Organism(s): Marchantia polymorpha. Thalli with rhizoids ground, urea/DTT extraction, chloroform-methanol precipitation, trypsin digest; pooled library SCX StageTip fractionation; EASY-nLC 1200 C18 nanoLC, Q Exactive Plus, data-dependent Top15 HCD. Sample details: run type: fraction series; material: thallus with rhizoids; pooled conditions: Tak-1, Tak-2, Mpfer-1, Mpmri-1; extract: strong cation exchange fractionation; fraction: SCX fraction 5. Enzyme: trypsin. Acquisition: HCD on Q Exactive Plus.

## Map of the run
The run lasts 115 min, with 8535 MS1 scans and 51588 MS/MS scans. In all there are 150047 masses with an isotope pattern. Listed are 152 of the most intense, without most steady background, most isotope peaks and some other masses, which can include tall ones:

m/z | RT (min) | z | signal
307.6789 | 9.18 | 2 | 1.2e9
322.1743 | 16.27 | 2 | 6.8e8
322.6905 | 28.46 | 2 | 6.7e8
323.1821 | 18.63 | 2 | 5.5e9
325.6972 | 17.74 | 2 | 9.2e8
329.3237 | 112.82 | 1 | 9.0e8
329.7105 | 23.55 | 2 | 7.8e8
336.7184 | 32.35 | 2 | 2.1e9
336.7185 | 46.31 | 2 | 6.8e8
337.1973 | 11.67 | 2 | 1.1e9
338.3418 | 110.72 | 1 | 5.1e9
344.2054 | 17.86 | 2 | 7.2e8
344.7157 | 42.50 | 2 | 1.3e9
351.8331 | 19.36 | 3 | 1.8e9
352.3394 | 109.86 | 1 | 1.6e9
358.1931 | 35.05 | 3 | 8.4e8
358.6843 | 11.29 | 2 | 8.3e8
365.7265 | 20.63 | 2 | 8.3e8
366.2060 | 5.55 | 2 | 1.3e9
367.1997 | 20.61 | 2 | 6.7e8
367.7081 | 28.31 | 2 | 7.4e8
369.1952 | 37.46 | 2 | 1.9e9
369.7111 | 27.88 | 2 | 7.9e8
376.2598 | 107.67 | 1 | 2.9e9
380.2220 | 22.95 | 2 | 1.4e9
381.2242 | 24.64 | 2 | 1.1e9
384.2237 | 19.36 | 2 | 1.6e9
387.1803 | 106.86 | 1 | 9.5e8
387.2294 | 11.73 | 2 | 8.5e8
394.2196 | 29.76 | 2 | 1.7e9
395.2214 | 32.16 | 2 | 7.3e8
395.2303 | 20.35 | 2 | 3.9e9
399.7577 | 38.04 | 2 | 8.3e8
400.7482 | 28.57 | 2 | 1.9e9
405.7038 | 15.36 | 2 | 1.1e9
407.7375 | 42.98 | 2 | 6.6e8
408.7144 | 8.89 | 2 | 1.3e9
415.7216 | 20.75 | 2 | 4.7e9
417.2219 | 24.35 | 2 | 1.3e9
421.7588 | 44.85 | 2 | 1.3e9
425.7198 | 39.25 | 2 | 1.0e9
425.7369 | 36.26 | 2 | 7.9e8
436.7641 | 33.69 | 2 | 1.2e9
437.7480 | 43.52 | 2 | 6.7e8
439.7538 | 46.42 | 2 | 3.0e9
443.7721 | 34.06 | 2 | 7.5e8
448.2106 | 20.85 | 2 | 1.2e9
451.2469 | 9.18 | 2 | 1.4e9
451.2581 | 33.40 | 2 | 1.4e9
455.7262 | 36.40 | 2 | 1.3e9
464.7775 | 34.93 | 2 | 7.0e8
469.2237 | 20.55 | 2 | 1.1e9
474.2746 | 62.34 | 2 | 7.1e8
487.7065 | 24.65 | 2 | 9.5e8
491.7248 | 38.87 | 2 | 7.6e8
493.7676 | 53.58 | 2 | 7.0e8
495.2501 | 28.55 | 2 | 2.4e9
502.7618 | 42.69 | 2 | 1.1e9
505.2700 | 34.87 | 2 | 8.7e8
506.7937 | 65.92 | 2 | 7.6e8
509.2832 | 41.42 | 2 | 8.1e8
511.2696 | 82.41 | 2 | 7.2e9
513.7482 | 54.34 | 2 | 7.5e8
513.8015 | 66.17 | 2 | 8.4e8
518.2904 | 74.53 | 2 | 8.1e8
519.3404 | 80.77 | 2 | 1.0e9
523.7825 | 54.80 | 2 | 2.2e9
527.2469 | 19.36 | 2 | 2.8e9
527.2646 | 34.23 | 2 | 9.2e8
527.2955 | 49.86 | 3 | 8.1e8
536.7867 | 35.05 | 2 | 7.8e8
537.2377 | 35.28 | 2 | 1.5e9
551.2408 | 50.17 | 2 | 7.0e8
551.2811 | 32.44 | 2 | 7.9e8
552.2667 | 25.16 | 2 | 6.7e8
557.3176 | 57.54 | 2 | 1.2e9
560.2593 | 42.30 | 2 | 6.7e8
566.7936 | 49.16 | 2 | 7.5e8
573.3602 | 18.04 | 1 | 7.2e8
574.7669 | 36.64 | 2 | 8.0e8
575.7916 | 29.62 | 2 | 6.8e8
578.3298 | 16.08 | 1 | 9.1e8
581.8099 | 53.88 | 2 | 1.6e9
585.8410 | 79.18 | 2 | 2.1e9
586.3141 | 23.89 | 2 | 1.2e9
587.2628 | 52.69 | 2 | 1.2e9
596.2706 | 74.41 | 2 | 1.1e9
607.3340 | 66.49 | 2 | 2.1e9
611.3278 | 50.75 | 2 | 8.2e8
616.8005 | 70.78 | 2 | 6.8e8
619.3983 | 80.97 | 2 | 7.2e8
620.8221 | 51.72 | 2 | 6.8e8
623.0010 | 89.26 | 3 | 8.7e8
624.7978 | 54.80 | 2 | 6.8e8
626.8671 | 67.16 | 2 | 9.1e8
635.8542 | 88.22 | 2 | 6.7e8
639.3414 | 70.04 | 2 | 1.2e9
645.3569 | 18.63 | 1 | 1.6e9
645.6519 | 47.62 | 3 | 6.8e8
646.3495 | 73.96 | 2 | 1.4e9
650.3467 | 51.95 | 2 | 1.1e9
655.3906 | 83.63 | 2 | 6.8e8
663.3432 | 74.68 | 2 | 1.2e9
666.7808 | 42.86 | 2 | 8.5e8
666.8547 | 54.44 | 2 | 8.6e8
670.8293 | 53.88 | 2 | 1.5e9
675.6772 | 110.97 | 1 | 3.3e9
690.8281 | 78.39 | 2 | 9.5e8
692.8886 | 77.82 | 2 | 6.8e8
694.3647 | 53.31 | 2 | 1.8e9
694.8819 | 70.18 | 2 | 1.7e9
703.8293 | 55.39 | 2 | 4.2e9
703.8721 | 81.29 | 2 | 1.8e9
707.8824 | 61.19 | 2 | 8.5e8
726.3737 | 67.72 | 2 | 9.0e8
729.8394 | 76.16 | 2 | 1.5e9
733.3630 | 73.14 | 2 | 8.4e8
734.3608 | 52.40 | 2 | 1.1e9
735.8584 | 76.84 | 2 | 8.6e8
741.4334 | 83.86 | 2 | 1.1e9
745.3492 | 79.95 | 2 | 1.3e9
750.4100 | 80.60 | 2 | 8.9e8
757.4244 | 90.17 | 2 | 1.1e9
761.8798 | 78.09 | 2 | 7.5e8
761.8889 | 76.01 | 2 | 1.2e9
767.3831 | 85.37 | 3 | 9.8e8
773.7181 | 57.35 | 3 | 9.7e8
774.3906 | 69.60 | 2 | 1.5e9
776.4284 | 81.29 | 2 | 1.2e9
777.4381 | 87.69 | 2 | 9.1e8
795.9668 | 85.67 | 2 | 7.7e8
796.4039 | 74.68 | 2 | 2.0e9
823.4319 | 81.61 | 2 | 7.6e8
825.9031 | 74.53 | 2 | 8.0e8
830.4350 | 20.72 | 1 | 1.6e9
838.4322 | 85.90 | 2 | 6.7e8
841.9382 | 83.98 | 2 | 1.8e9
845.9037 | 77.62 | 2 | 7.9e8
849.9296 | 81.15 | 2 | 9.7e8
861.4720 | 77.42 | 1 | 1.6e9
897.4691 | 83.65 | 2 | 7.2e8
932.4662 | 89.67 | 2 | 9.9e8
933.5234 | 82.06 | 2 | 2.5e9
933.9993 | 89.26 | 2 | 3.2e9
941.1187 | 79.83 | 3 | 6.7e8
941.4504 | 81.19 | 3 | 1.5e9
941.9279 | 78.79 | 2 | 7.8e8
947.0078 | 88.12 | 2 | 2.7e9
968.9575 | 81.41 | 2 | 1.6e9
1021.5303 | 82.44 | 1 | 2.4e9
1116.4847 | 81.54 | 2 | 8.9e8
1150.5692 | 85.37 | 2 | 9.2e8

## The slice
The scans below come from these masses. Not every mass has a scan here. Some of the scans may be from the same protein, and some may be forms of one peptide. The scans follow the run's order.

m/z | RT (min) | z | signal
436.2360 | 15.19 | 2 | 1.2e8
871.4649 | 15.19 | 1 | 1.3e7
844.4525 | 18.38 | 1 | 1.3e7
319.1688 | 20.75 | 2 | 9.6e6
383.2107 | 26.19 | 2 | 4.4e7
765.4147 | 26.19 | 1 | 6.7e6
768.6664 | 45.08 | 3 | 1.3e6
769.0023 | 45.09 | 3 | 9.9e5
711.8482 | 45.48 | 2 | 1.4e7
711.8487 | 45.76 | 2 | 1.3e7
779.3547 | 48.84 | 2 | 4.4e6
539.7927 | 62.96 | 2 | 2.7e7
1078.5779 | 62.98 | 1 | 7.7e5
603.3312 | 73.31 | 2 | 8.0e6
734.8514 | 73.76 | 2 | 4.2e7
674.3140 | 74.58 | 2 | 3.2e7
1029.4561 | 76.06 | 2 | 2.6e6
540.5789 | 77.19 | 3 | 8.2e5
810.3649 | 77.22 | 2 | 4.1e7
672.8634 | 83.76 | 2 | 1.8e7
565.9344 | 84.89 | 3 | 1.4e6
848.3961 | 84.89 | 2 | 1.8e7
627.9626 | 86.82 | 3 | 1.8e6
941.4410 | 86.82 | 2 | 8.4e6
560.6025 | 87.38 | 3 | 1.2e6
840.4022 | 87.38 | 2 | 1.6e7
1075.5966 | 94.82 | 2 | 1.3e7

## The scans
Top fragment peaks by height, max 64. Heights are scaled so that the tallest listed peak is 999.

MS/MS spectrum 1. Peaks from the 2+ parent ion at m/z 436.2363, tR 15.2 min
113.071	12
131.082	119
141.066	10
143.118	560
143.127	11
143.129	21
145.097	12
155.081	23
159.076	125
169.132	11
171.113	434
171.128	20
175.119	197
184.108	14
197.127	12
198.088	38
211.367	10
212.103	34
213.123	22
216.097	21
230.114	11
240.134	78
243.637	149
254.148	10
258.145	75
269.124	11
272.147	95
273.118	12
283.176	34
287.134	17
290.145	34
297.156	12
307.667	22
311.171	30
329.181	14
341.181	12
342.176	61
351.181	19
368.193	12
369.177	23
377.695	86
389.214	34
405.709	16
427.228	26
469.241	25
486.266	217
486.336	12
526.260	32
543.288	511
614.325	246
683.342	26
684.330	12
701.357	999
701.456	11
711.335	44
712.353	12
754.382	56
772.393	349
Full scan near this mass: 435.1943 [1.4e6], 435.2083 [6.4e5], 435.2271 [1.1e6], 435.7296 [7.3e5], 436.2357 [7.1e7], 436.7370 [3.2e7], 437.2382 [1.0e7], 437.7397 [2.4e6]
Assignments: 131.082 [int. AS-CO] | 141.066 [int. AS-H2O] | 143.118 [a2+] | 155.081 [int. GP] | 159.076 [int. AS] | 169.132 [int. PV-CO] | 171.113 [b2+] | 175.119 [y1+] | 197.127 [int. PV] | 198.088 [int. SAG-H2O] | 212.103 [int. ASA-H2O] | 216.097 [int. SAG] | 230.114 [int. ASA] | 240.134 [b3-H2O+] | 243.637 [y4++] | 254.148 [int. GPV] | 258.145 [b3+] | 272.147 [y5++] | 273.118 [y2-NH3+] | 287.134 [int. ASAG] | 290.145 [y2+] | 307.667 [y6++] | 311.171 [b4-H2O+] | 329.181 [b4+] | 342.176 [y7-H2O++] | 351.181 [y7++] | 368.193 [b5-H2O+] | 369.177 [int. GPVD] | 377.695 [y8-H2O++] | 389.214 [y3+] | 427.228 [precursor-H2O++] | 469.241 [y4-NH3+] | 486.266 [y4+] | 526.260 [y5-NH3+] | 543.288 [y5+] | 614.325 [y6+] | 683.342 [y7-H2O+] | 684.330 [y7-NH3+] | 701.357 [y7+] | 754.382 [y8-H2O+] | 772.393 [y8+]
Best hit: VASAGPVDR
Confidence: 99%

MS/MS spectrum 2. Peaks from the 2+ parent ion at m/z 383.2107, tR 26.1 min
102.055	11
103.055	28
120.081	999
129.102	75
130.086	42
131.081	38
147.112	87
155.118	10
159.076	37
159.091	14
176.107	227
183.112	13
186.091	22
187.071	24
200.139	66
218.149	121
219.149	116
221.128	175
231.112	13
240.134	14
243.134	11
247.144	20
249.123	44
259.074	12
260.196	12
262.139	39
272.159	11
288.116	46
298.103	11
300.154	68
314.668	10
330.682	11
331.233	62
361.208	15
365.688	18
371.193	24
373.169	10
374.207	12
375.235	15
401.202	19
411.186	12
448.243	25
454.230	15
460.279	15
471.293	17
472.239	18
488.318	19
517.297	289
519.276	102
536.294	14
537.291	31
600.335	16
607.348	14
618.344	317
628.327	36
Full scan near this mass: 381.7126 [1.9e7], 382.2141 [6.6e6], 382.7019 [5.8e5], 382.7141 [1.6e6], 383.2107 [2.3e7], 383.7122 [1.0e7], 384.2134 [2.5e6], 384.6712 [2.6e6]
Assignments: 102.055 [E immonium] | 120.081 [F immonium] | 129.102 [y1-H2O+] | 130.086 [y1-NH3+] | 131.081 [int. TG-CO] | 147.112 [y1+] | 159.076 [int. TG] | 187.071 [int. GE] | 200.139 [y2-H2O+] | 218.149 [y2+] | 221.128 [a2+] | 231.112 [b2-H2O+] | 243.134 [int. EL] | 249.123 [b2+] | 288.116 [int. TGE] | 300.154 [int. GEL] | 331.233 [y3+] | 371.193 [int. GELA] | 374.207 [precursor-H2O++] | 401.202 [int. TGEL] | 460.279 [y4+] | 517.297 [y5+] | 600.335 [y6-H2O+] | 618.344 [y6+]
Best hit: FTGELAK
Confidence: 95%

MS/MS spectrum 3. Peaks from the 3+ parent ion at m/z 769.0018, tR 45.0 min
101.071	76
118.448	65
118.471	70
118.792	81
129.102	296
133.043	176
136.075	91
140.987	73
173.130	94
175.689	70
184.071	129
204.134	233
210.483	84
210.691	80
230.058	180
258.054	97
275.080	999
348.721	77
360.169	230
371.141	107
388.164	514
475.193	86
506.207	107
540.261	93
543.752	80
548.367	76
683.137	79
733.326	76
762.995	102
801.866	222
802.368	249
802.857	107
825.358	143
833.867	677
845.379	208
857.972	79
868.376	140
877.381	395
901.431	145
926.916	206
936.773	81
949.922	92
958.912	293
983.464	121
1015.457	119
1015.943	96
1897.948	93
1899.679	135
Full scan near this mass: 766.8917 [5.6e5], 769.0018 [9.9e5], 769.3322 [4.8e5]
Assignments: 129.102 [y1-H2O+] | 133.043 [a1+] | 136.075 [Y immonium] | 204.134 [y2+] | 258.054 [b2-NH3+] | 275.080 [b2+] | 360.169 [a3+] | 371.141 [b3-NH3+] | 388.164 [b3+] | 762.995 [precursor-NH3+++] | 801.866 [y16-CH4SO++] | 802.368 [y16-CH4SO++ 13C] | 825.358 [y16-NH3++] | 833.867 [y16++] | 845.379 [y17-CH4SO++] | 868.376 [y17-H2O++] | 877.381 [y17++] | 926.916 [y18-CH4SO++] | 949.922 [y18-H2O++] | 958.912 [y18++] | 983.464 [y19-CH4SO++] | 1015.457 [y19++]
Best hit: C(+57.02)NIYSPSSTSGIDRDM(+15.99)ANDGK selected as M+1
Confidence: 90%

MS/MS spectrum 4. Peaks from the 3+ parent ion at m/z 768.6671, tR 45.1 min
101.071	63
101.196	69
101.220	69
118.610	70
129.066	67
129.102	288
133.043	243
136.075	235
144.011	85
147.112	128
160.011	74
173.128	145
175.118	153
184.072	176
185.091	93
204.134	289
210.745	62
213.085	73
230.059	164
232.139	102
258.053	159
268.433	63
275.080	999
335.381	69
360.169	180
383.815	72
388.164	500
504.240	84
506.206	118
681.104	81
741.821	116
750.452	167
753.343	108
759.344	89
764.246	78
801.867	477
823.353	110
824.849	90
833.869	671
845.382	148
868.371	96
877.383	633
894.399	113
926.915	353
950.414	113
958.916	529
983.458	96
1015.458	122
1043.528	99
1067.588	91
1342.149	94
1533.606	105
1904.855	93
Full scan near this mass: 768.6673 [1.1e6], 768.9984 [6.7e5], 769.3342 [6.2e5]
Assignments: 129.102 [y1-H2O+] | 133.043 [a1+] | 136.075 [Y immonium] | 147.112 [y1+] | 185.091 [int. SP] | 204.134 [y2+] | 258.053 [b2-NH3+] | 275.080 [b2+] | 360.169 [a3+] | 388.164 [b3+] | 504.240 [y5+] | 741.821 [y14++] | 801.867 [y16-CH4SO++] | 833.869 [y16++] | 845.382 [y17-CH4SO++] | 868.371 [y17-H2O++] | 877.383 [y17++] | 926.915 [y18-CH4SO++] | 958.916 [y18++] | 983.458 [y19-CH4SO++] | 1015.458 [y19++]
Best hit: C(+57.02)NIYSPSSTSGIDRDM(+15.99)ANDGK
Confidence: 90%

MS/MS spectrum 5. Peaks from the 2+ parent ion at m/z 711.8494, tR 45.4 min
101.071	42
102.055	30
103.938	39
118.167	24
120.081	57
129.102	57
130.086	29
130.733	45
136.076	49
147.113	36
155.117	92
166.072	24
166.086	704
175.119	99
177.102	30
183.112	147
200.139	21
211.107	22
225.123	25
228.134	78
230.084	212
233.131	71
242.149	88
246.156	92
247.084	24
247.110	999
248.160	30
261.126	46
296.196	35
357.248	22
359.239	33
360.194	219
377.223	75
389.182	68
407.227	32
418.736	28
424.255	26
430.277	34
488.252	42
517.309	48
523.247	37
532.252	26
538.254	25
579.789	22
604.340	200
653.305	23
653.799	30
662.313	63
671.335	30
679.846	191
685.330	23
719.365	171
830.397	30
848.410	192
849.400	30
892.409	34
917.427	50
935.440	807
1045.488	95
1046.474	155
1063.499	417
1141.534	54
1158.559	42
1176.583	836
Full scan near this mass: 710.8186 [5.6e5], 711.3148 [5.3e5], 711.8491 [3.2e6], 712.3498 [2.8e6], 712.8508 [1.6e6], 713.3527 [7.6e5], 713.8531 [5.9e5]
Assignments: 101.071 [Q immonium] | 102.055 [E immonium] | 175.119 [y1+] | 183.112 [b2-CH4SO+] | 233.131 [int. M(+15.99)L-CO] | 242.149 [int. LQ] | 246.156 [y2+] | 247.110 [b2+] | 261.126 [int. M(+15.99)L] | 296.196 [b3-CH4SO+] | 359.239 [y3+] | 360.194 [b3+] | 389.182 [int. M(+15.99)LQ] | 424.255 [b4-CH4SO+] | 430.277 [y4+] | 488.252 [b4+] | 517.309 [y5+] | 523.247 [y10-H2O++] | 532.252 [y10++] | 579.789 [y11-H2O++] | 604.340 [y6+] | 653.305 [y12-H2O++] | 653.799 [y12-NH3++] | 662.313 [y12++] | 679.846 [precursor-CH4SO++] | 719.365 [y7+] | 830.397 [y8-H2O+] | 848.410 [y8+] | 917.427 [y9-H2O+] | 935.440 [y9+] | 1045.488 [y10-H2O+] | 1046.474 [y10-NH3+] | 1063.499 [y10+] | 1176.583 [y11+]
Best hit: VM(+15.99)LQSEDSSALAR
Confidence: 99%

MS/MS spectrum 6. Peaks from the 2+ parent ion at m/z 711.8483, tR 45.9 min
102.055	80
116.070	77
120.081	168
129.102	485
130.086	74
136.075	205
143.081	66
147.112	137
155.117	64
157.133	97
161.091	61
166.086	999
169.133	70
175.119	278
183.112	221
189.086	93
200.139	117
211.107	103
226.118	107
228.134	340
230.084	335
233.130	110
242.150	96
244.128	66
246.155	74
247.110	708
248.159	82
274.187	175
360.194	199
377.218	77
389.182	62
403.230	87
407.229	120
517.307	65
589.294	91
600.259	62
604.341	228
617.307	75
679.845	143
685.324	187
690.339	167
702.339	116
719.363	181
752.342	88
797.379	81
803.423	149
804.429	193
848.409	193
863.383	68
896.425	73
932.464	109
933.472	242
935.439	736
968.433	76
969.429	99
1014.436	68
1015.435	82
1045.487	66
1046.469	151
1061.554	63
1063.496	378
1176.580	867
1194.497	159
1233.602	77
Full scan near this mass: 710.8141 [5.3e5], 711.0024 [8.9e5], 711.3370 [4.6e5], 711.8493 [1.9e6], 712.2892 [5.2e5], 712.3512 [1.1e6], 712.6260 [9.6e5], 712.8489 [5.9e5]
The same precursor as scan 5. Recurring here: scan 5's y2+, y5+, y6+, y7+, y8+, y9+, y10+ and y11+.
Assignments: 102.055 [E immonium] | 175.119 [y1+] | 183.112 [b2-CH4SO+] | 246.155 [y2+] | 247.110 [b2+] | 360.194 [b3+] | 389.182 [int. M(+15.99)LQ] | 517.307 [y5+] | 604.341 [y6+] | 679.845 [precursor-CH4SO++] | 702.339 [y7-NH3+] | 719.363 [y7+] | 848.409 [y8+] | 935.439 [y9+] | 1045.487 [y10-H2O+] | 1046.469 [y10-NH3+] | 1063.496 [y10+] | 1176.580 [y11+]
Best hit: VM(+15.99)LQSEDSSALAR
Confidence: 99%

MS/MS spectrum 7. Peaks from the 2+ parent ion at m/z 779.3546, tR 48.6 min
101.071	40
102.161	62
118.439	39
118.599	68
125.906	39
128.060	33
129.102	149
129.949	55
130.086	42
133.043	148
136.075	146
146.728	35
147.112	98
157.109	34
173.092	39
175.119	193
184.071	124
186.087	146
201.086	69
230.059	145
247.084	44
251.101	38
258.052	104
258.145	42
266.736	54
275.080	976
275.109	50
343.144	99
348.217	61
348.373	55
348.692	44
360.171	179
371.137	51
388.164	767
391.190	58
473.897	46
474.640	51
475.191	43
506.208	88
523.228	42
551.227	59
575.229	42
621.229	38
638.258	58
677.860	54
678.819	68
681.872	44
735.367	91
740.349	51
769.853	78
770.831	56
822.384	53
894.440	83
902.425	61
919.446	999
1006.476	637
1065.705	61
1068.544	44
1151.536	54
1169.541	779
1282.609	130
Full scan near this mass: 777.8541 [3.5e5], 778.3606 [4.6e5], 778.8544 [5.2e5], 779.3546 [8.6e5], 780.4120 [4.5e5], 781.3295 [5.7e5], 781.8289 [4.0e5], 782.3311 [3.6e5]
Assignments: 133.043 [a1+] | 136.075 [Y immonium] | 157.109 [y1-H2O+] | 175.119 [y1+] | 247.084 [a2+] | 251.101 [int. YS] | 258.052 [b2-NH3+] | 258.145 [int. SGI] | 275.080 [b2+] | 360.171 [a3+] | 371.137 [b3-NH3+] | 388.164 [b3+] | 523.228 [a4+] | 551.227 [b4+] | 621.229 [b5-NH3+] | 638.258 [b5+] | 735.367 [y7+] | 769.853 [precursor-H2O++] | 902.425 [y9-NH3+] | 919.446 [y9+] | 1006.476 [y10+] | 1151.536 [y11-H2O+] | 1169.541 [y11+]
Best hit: C(+57.02)NIYSPSSTSGIDR selected as M+1
Confidence: 99%

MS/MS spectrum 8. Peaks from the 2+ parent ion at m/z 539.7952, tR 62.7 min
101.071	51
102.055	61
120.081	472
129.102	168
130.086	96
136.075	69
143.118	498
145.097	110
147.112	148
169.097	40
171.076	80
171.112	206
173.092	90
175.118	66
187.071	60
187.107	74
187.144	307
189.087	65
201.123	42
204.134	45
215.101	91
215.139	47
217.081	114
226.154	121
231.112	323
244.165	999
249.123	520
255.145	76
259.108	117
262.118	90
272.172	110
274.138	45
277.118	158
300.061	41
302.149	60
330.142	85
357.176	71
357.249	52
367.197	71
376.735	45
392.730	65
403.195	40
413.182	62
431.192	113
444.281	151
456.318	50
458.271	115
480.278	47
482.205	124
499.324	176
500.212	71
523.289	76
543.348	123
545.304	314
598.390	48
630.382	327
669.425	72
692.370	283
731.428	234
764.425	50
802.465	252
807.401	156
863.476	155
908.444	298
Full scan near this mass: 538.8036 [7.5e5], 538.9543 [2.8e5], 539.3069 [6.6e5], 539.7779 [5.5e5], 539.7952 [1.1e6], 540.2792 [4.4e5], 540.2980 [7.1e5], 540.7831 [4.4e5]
Assignments: 102.055 [a1+] | 120.081 [F immonium] | 129.102 [y1-H2O+] | 130.086 [y1-NH3+] | 145.097 [int. AT-CO] | 147.112 [y1+] | 169.097 [int. SV-H2O] | 171.076 [int. TS-H2O] | 173.092 [int. AT] | 187.107 [int. SV] | 189.087 [int. TS] | 201.123 [int. SI] | 226.154 [y2-H2O+] | 244.165 [y2+] | 249.123 [a2+] | 259.108 [b2-H2O+] | 274.138 [int. SVS] | 277.118 [b2+] | 330.142 [b3-H2O+] | 357.249 [y3+] | 392.730 [y8-H2O++] | 431.192 [b4-H2O+] | 444.281 [y4+] | 543.348 [y5+] | 630.382 [y6+] | 731.428 [y7+] | 802.465 [y8+]
Best hit: EFATSVSIPK
Confidence: 99%

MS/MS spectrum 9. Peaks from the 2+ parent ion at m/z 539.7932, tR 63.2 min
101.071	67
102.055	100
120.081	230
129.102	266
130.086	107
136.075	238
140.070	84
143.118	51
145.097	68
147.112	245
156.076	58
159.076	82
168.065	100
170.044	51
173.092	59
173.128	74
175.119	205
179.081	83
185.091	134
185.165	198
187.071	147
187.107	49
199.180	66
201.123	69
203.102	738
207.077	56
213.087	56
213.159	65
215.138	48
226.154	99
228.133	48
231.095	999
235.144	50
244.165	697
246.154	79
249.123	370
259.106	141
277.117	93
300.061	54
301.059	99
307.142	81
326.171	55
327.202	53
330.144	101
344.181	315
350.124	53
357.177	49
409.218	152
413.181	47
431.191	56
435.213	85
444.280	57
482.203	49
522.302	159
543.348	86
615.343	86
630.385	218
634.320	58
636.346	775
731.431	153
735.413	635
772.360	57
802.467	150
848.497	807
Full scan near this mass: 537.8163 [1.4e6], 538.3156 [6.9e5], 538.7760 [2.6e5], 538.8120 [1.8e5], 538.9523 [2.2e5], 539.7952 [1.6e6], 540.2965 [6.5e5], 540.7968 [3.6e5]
The same precursor as scan 8. Recurring here: scan 8's b2+, y1+, y2+, y4+, y5+, y6+, y7+ and y8+.
Assignments: 102.055 [a1+] | 120.081 [F immonium] | 129.102 [y1-H2O+] | 130.086 [y1-NH3+] | 147.112 [y1+] | 226.154 [y2-H2O+] | 244.165 [y2+] | 249.123 [a2+] | 259.106 [b2-H2O+] | 277.117 [b2+] | 330.144 [b3-H2O+] | 431.191 [b4-H2O+] | 444.280 [y4+] | 543.348 [y5+] | 630.385 [y6+] | 731.431 [y7+] | 802.467 [y8+]
Best hit: EFATSVSIPK
Confidence: 99%

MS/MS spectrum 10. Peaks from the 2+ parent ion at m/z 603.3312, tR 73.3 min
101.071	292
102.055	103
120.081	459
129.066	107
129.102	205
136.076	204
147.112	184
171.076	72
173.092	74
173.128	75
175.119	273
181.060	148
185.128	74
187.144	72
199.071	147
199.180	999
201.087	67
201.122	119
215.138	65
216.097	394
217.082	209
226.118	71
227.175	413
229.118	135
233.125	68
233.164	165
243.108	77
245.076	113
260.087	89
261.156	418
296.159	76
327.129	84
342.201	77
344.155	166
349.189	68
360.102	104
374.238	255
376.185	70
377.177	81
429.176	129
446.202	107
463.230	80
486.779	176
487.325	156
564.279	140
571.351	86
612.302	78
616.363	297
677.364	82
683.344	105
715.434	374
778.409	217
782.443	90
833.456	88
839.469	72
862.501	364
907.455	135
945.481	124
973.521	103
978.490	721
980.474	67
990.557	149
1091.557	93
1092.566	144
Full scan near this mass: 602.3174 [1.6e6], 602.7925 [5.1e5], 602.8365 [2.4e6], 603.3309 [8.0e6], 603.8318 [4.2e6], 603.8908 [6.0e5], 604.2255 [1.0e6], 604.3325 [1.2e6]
Assignments: 101.071 [Q immonium] | 102.055 [E immonium] | 120.081 [F immonium] | 129.102 [y1-H2O+] | 147.112 [y1+] | 199.071 [b2-NH3+] | 216.097 [b2+] | 261.156 [y2+] | 327.129 [b3-NH3+] | 342.201 [int. VEI] | 344.155 [b3+] | 374.238 [y3+] | 376.185 [int. FVE] | 486.779 [y8-H2O++] | 487.325 [y4+] | 616.363 [y5+] | 715.434 [y6+] | 862.501 [y7+] | 990.557 [y8+]
Best hit: TNQFVEILNK
Confidence: 99%

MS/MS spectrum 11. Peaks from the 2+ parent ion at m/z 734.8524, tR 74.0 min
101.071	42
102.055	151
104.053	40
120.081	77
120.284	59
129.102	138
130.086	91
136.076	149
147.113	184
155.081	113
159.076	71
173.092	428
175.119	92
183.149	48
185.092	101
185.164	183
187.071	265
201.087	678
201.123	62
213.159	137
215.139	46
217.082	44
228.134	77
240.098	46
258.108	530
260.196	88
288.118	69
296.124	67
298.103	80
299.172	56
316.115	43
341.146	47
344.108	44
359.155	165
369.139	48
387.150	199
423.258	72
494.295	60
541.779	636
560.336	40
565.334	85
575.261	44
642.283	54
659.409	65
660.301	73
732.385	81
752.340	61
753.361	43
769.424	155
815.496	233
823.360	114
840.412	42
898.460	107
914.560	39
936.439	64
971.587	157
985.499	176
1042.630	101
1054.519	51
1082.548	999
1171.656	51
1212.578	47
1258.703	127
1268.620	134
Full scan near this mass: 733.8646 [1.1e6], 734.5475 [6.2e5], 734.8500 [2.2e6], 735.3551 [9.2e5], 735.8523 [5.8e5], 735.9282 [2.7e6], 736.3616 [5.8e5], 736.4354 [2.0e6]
Assignments: 102.055 [E immonium] | 120.081 [F immonium] | 129.102 [y1-H2O+] | 130.086 [y1-NH3+] | 136.076 [Y immonium] | 147.113 [y1+] | 159.076 [int. EG-CO] | 173.092 [a2+] | 185.092 [int. PS] | 187.071 [int. EG] | 201.087 [b2+] | 217.082 [int. SE] | 240.098 [b3-H2O+] | 258.108 [b3+] | 260.196 [y2+] | 298.103 [int. EGE-H2O] | 316.115 [int. EGE] | 359.155 [a4+] | 369.139 [b4-H2O+] | 387.150 [b4+] | 423.258 [y3+] | 494.295 [y4+] | 541.779 [y10++] | 565.334 [y5+] | 769.424 [y7+] | 898.460 [y8+] | 985.499 [y9+] | 1082.548 [y10+] | 1268.620 [y12+]
Best hit: AEGEPSEGFAAYIK
Confidence: 99%

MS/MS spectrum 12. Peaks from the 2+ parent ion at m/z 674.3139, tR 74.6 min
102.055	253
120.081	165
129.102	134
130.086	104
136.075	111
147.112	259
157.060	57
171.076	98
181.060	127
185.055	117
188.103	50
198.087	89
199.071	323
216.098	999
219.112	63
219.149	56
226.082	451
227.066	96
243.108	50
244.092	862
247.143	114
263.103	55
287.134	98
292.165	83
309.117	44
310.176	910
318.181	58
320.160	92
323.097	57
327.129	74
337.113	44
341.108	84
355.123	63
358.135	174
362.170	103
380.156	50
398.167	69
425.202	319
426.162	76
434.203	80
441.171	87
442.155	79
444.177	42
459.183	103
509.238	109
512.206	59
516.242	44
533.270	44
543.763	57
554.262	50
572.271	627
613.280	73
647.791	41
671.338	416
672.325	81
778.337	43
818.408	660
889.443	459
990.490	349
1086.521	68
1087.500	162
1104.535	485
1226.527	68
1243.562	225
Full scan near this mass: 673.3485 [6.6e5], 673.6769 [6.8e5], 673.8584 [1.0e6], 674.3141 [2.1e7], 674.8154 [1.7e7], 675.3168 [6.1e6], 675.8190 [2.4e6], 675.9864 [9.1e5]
Assignments: 102.055 [E immonium] | 120.081 [F immonium] | 129.102 [y1-H2O+] | 130.086 [y1-NH3+] | 136.075 [Y immonium] | 147.112 [y1+] | 216.098 [a2+] | 219.112 [int. AF] | 219.149 [int. FV-CO] | 226.082 [b2-H2O+] | 227.066 [b2-NH3+] | 244.092 [b2+] | 247.143 [int. FV] | 263.103 [int. FD] | 287.134 [int. NTA] | 292.165 [y2-H2O+] | 310.176 [y2+] | 318.181 [int. AFV] | 320.160 [int. TAF] | 341.108 [b3-NH3+] | 358.135 [b3+] | 362.170 [int. VFD] | 425.202 [y3+] | 426.162 [int. FDY] | 434.203 [int. NTAF] | 441.171 [b4-H2O+] | 442.155 [b4-NH3+] | 459.183 [b4+] | 509.238 [int. FVFD] | 512.206 [b5-H2O+] | 543.763 [y9-H2O++] | 554.262 [y4-H2O+] | 572.271 [y4+] | 671.338 [y5+] | 818.408 [y6+] | 889.443 [y7+] | 990.490 [y8+] | 1086.521 [y9-H2O+] | 1087.500 [y9-NH3+] | 1104.535 [y9+]
Best hit: NENTAFVFDYK
Confidence: 99%

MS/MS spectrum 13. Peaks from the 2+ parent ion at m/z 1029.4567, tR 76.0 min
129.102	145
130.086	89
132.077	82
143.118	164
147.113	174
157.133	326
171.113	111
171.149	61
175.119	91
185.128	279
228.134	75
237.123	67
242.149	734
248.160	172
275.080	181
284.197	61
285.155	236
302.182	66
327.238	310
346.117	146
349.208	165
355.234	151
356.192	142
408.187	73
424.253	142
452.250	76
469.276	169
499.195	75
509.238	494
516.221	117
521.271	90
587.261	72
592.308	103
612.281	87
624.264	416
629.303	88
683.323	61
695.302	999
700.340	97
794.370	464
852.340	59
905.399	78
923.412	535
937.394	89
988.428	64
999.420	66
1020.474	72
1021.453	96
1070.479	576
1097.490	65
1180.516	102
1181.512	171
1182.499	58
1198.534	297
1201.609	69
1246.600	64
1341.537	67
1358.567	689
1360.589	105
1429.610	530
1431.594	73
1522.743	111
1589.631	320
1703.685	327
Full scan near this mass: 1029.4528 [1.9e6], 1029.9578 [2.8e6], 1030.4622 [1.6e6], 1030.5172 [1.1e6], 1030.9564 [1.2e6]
Assignments: 129.102 [y1-H2O+] | 130.086 [y1-NH3+] | 143.118 [int. IG-CO] | 147.113 [y1+] | 157.133 [a2+] | 171.113 [int. IG] | 185.128 [b2+] | 228.134 [int. LN] | 242.149 [b3+] | 248.160 [y2+] | 275.080 [int. NC(+57.02)] | 284.197 [int. IGL] | 285.155 [int. GLN] | 327.238 [a4+] | 346.117 [int. NC(+57.02)A] | 349.208 [y3+] | 355.234 [b4+] | 452.250 [b5-NH3+] | 469.276 [b5+] | 509.238 [y4+] | 612.281 [b6-NH3+] | 624.264 [y5+] | 629.303 [b6+] | 683.323 [b7-NH3+] | 695.302 [y6+] | 700.340 [b7+] | 794.370 [y7+] | 852.340 [y14++] | 905.399 [y8-H2O+] | 923.412 [y8+] | 937.394 [y16++] | 988.428 [b9+] | 1070.479 [y9+] | 1181.512 [y10-NH3+] | 1198.534 [y10+] | 1341.537 [y11-NH3+] | 1358.567 [y11+] | 1429.610 [y12+] | 1589.631 [y13+] | 1703.685 [y14+]
Best hit: AIGLNC(+57.02)AC(+57.02)QFEVADC(+57.02)TTK
Confidence: 99%

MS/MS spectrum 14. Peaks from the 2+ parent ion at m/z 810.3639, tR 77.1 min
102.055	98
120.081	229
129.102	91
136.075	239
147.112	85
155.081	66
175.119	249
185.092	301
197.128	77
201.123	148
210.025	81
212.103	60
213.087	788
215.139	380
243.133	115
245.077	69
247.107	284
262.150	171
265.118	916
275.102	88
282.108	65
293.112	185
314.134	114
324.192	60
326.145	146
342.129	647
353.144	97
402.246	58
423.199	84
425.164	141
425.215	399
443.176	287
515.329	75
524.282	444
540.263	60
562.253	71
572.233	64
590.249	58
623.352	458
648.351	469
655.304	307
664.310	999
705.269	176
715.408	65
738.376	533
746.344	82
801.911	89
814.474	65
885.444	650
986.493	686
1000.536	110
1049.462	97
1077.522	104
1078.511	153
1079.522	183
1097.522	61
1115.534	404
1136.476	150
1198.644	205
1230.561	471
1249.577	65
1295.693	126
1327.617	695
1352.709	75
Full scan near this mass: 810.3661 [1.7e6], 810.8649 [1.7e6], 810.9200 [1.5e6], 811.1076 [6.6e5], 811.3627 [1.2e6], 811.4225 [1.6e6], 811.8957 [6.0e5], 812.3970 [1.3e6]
Assignments: 102.055 [a1+] | 120.081 [F immonium] | 136.075 [Y immonium] | 175.119 [y1+] | 185.092 [int. PD-CO] | 213.087 [int. PD] | 245.077 [int. DE] | 262.150 [y2+] | 265.118 [a2+] | 275.102 [b2-H2O+] | 293.112 [b2+] | 342.129 [int. PDE] | 425.215 [y3+] | 443.176 [int. PDET] | 524.282 [y4+] | 590.249 [int. PDETF] | 623.352 [y5+] | 655.304 [y11-H2O++] | 664.310 [y11++] | 705.269 [int. PDETFD] | 738.376 [y6+] | 885.444 [y7+] | 986.493 [y8+] | 1097.522 [y9-H2O+] | 1115.534 [y9+] | 1230.561 [y10+] | 1327.617 [y11+]
Best hit: EYPDETFDVVYSR
Confidence: 99%

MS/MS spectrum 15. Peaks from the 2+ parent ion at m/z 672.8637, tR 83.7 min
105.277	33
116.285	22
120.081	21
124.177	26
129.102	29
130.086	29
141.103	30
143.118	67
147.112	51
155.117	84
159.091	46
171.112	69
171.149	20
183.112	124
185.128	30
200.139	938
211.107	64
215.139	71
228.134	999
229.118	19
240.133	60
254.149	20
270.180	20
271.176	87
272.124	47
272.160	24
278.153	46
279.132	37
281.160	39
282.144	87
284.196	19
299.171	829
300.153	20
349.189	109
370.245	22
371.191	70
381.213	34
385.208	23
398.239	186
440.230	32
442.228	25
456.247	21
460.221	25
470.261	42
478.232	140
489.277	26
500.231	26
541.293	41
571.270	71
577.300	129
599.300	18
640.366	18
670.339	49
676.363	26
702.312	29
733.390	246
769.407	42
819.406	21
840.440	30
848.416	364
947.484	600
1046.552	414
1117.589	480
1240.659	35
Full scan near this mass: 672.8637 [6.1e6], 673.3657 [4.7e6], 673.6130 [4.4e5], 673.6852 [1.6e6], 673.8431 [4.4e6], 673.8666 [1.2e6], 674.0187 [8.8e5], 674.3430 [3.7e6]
Assignments: 129.102 [y1-H2O+] | 130.086 [y1-NH3+] | 143.118 [int. AV-CO] | 147.112 [y1+] | 171.112 [int. AV] | 185.128 [int. LA] | 200.139 [a2+] | 211.107 [b2-NH3+] | 228.134 [b2+] | 229.118 [int. VE] | 270.180 [int. AVV] | 271.176 [a3+] | 272.124 [int. VDG] | 278.153 [y2+] | 281.160 [b3-H2O+] | 282.144 [b3-NH3+] | 284.196 [int. LAV] | 299.171 [b3+] | 300.153 [int. VEA] | 349.189 [y3+] | 370.245 [a4+] | 371.191 [int. VVDG] | 381.213 [b4-NH3+] | 385.208 [int. AVVD] | 398.239 [b4+] | 460.221 [y4-H2O+] | 478.232 [y4+] | 577.300 [y5+] | 676.363 [y6+] | 733.390 [y7+] | 848.416 [y8+] | 947.484 [y9+] | 1046.552 [y10+] | 1117.589 [y11+]
Best hit: NLAVVDGVVEAMK
Confidence: 99%

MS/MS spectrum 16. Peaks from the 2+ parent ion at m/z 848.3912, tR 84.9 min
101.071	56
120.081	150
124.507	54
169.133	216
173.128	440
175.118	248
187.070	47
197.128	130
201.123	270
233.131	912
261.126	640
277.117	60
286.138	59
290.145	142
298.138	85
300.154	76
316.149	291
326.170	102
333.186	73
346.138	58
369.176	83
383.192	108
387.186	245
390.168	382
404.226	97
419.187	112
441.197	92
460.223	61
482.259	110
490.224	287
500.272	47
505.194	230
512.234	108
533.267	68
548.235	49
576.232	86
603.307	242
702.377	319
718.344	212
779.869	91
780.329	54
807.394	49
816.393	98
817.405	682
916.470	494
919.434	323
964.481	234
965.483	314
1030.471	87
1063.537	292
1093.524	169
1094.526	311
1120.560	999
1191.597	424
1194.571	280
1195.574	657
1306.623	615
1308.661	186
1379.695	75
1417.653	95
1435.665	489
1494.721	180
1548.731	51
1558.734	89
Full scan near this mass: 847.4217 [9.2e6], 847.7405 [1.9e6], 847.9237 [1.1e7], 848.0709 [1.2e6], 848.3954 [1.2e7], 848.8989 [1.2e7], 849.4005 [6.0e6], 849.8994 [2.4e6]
Assignments: 120.081 [F immonium] | 175.118 [y1+] | 187.070 [int. DA] | 197.128 [b2-CH4SO+] | 233.131 [a2+] | 261.126 [b2+] | 290.145 [y2+] | 326.170 [b3-CH4SO+] | 390.168 [b3+] | 419.187 [y3+] | 441.197 [b4-CH4SO+] | 490.224 [y4+] | 505.194 [b4+] | 512.234 [b5-CH4SO+] | 548.235 [a5+] | 576.232 [b5+] | 603.307 [y5+] | 702.377 [y6+] | 816.393 [precursor-CH4SO++] | 817.405 [y7+] | 916.470 [y8+] | 1063.537 [y9+] | 1120.560 [y10+] | 1191.597 [y11+] | 1306.623 [y12+] | 1417.653 [y13-H2O+] | 1435.665 [y13+]
Best hit: M(+15.99)LEDAGFVDVLAEDR
Confidence: 90%

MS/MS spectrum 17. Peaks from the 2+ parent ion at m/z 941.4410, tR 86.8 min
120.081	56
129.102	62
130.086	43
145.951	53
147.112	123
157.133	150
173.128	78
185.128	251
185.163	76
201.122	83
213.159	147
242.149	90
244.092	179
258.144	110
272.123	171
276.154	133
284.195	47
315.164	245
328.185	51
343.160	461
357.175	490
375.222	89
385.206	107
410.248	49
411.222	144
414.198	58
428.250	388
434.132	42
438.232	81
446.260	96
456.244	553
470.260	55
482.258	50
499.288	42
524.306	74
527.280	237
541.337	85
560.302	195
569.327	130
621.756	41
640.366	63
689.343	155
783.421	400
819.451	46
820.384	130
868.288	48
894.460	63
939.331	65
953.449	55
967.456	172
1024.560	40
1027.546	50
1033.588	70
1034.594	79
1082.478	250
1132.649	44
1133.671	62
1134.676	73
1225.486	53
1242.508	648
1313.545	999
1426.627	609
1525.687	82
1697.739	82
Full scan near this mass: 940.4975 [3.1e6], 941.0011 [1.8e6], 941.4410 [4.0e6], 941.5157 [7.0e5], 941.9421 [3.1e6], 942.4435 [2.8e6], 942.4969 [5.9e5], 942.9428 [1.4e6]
Assignments: 120.081 [F immonium] | 129.102 [y1-H2O+] | 130.086 [y1-NH3+] | 147.112 [y1+] | 157.133 [a2+] | 185.128 [b2+] | 185.163 [int. VL-CO] | 213.159 [int. VL] | 242.149 [b3+] | 244.092 [int. EN] | 258.144 [y2-H2O+] | 272.123 [int. GDV] | 276.154 [y2+] | 284.195 [int. VLA] | 328.185 [int. DVL] | 343.160 [int. AGDV] | 357.175 [b4+] | 375.222 [y3+] | 385.206 [int. GDVL] | 414.198 [int. ENAV] | 428.250 [y4-H2O+] | 438.232 [b5-H2O+] | 446.260 [y4+] | 456.244 [b5+] | 560.302 [y5+] | 569.327 [b6+] | 621.756 [y10++] | 640.366 [b7+] | 689.343 [y6+] | 820.384 [y7+] | 967.456 [y8+] | 1082.478 [y9+] | 1225.486 [y10-NH3+] | 1242.508 [y10+] | 1313.545 [y11+] | 1426.627 [y12+] | 1525.687 [y13+] | 1697.739 [y15+]
Best hit: IAGDVLAC(+57.02)DFMENAVEK
Confidence: 99%

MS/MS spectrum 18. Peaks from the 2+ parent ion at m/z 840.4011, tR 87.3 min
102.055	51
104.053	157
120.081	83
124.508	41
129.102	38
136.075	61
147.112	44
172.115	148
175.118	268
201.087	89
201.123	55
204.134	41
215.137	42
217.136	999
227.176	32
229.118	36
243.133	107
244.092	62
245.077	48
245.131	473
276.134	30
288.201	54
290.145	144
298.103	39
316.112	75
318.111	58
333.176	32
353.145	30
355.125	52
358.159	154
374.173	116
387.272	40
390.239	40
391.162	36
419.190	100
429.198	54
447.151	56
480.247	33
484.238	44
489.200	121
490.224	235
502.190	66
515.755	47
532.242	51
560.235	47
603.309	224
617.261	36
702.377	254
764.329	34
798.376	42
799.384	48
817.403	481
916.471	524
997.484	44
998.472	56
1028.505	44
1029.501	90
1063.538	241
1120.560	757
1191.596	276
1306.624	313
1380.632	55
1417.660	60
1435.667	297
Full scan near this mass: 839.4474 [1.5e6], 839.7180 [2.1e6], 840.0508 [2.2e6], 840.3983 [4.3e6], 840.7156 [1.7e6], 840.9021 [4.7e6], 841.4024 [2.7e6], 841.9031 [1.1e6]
Relative to scan 16, this peptide measures about 15.98 Da lighter. Recurring here: scan 16's y6+, y7+, y8+, y9+, y10+, y11+, y12+ and y13+.
Assignments: 102.055 [E immonium] | 104.053 [M immonium] | 120.081 [F immonium] | 175.118 [y1+] | 201.087 [int. AE] | 215.137 [int. LE-CO] | 217.136 [a2+] | 243.133 [int. LE] | 244.092 [int. DAG] | 245.077 [int. ED] | 245.131 [b2+] | 276.134 [int. AGF] | 290.145 [y2+] | 298.103 [int. EDA-H2O] | 316.112 [int. EDA] | 358.159 [int. LED] | 374.173 [b3+] | 391.162 [int. DAGF] | 419.190 [y3+] | 429.198 [int. LEDA] | 489.200 [b4+] | 490.224 [y4+] | 532.242 [a5+] | 560.235 [b5+] | 603.309 [y5+] | 617.261 [b6+] | 702.377 [y6+] | 764.329 [b7+] | 817.403 [y7+] | 916.471 [y8+] | 1063.538 [y9+] | 1120.560 [y10+] | 1191.596 [y11+] | 1306.624 [y12+] | 1417.660 [y13-H2O+] | 1435.667 [y13+]
Best hit: MLEDAGFVDVLAEDR
Confidence: 99%

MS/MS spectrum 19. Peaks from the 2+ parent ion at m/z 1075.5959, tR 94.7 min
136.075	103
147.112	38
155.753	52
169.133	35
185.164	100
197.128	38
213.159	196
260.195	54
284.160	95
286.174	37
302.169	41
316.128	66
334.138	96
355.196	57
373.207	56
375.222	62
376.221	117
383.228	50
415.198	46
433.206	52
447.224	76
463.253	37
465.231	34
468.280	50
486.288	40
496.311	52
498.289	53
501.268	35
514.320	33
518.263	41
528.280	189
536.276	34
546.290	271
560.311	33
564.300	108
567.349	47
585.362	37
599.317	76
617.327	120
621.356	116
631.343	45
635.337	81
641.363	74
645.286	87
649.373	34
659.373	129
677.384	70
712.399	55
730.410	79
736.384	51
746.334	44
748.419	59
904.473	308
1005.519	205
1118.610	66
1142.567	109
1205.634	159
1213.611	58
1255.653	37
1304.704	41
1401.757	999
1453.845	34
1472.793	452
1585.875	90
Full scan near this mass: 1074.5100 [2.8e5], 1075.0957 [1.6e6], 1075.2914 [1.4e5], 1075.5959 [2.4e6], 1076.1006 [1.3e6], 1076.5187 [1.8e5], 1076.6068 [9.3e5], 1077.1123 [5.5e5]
Assignments: 136.075 [Y immonium] | 147.112 [y1+] | 169.133 [int. PV-CO] | 185.164 [a2+] | 197.128 [int. PV] | 213.159 [b2+] | 260.195 [y2+] | 284.160 [int. PVS] | 286.174 [int. TIA] | 302.169 [int. STI] | 334.138 [int. ADF] | 355.196 [int. APVS] | 373.207 [int. STIA] | 375.222 [y3+] | 376.221 [b3+] | 383.228 [int. TIAP] | 433.206 [int. ADFV] | 463.253 [b4+] | 465.231 [int. YSTI] | 498.289 [int. PVSIT] | 546.290 [b5-H2O+] | 564.300 [b5+] | 621.356 [y5+] | 645.286 [int. PADFVD] | 659.373 [b6-H2O+] | 677.384 [b6+] | 730.410 [b7-H2O+] | 736.384 [y6+] | 748.419 [b7+] | 904.473 [y8+] | 1005.519 [y9+] | 1118.610 [y10+] | 1205.634 [y11+] | 1304.704 [y12+] | 1401.757 [y13+] | 1472.793 [y14+] | 1585.875 [y15+]
Best hit: IVYSTIAPVSITPADFVDIK selected as M+1
Confidence: 99%

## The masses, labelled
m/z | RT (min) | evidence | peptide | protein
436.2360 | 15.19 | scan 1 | VASAGPVDR | phosphoethanolamine N-methyltransferase (A0A176VWV5)
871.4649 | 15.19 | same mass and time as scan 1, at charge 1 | VASAGPVDR | phosphoethanolamine N-methyltransferase (A0A176VWV5)
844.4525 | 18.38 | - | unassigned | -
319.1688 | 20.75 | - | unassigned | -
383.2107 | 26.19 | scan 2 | FTGELAK | phosphoethanolamine N-methyltransferase (A0A176VWV5)
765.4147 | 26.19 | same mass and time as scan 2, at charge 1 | FTGELAK | phosphoethanolamine N-methyltransferase (A0A176VWV5)
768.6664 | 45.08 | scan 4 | C(+57.02)NIYSPSSTSGIDRDM(+15.99)ANDGK | glycerophosphodiester phosphodiesterase (A0A176WEJ8)
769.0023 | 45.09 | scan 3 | C(+57.02)NIYSPSSTSGIDRDM(+15.99)ANDGK selected as M+1 | glycerophosphodiester phosphodiesterase (A0A176WEJ8)
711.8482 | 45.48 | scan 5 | VM(+15.99)LQSEDSSALAR | glycerophosphodiester phosphodiesterase (A0A176WEJ8)
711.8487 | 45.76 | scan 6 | VM(+15.99)LQSEDSSALAR | glycerophosphodiester phosphodiesterase (A0A176WEJ8)
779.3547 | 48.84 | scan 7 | C(+57.02)NIYSPSSTSGIDR selected as M+1 | glycerophosphodiester phosphodiesterase (A0A176WEJ8)
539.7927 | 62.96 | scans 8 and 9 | EFATSVSIPK | glycerophosphodiester phosphodiesterase (A0A176WEJ8)
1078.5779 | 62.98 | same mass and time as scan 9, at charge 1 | EFATSVSIPK | glycerophosphodiester phosphodiesterase (A0A176WEJ8)
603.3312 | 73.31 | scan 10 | TNQFVEILNK | phosphoethanolamine N-methyltransferase (A0A176VWV5)
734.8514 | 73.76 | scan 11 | AEGEPSEGFAAYIK | phosphoethanolamine N-methyltransferase (A0A176VWV5)
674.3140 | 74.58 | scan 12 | NENTAFVFDYK | glycerophosphodiester phosphodiesterase (A0A176WEJ8)
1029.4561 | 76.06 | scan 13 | AIGLNC(+57.02)AC(+57.02)QFEVADC(+57.02)TTK | phosphoethanolamine N-methyltransferase (A0A176VWV5)
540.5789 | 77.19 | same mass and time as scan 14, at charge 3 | EYPDETFDVVYSR | phosphoethanolamine N-methyltransferase (A0A176VWV5)
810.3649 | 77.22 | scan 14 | EYPDETFDVVYSR | phosphoethanolamine N-methyltransferase (A0A176VWV5)
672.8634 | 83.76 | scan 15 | NLAVVDGVVEAMK | glycerophosphodiester phosphodiesterase (A0A176WEJ8)
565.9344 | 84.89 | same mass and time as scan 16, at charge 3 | M(+15.99)LEDAGFVDVLAEDR | phosphoethanolamine N-methyltransferase (A0A176VWV5)
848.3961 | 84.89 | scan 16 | M(+15.99)LEDAGFVDVLAEDR | phosphoethanolamine N-methyltransferase (A0A176VWV5)
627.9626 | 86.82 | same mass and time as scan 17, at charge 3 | IAGDVLAC(+57.02)DFMENAVEK | phosphoethanolamine N-methyltransferase (A0A176VWV5)
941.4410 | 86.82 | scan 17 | IAGDVLAC(+57.02)DFMENAVEK | phosphoethanolamine N-methyltransferase (A0A176VWV5)
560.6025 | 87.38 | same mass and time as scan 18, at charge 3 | MLEDAGFVDVLAEDR | phosphoethanolamine N-methyltransferase (A0A176VWV5)
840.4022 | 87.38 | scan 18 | MLEDAGFVDVLAEDR | phosphoethanolamine N-methyltransferase (A0A176VWV5)
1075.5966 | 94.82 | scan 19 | IVYSTIAPVSITPADFVDIK selected as M+1 | glycerophosphodiester phosphodiesterase (A0A176WEJ8)

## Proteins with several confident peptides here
- Scans 1, 2, 10, 11, 13, 14, 16, 17 and 18: 8 peptides of phosphoethanolamine N-methyltransferase (AXG93_4620s1080, A0A176VWV5). These scans cover residues 80-103, 242-250, 340-370, 404-417 and 432-456 of its 509 residues.
- Scans 3, 4, 5, 6, 7, 8, 9, 12, 15 and 19: 7 peptides of glycerophosphodiester phosphodiesterase (AXG93_537s1030, A0A176WEJ8). These scans cover residues 584-604, 639-651, 662-674, 688-717 and 754-764 of its 887 residues.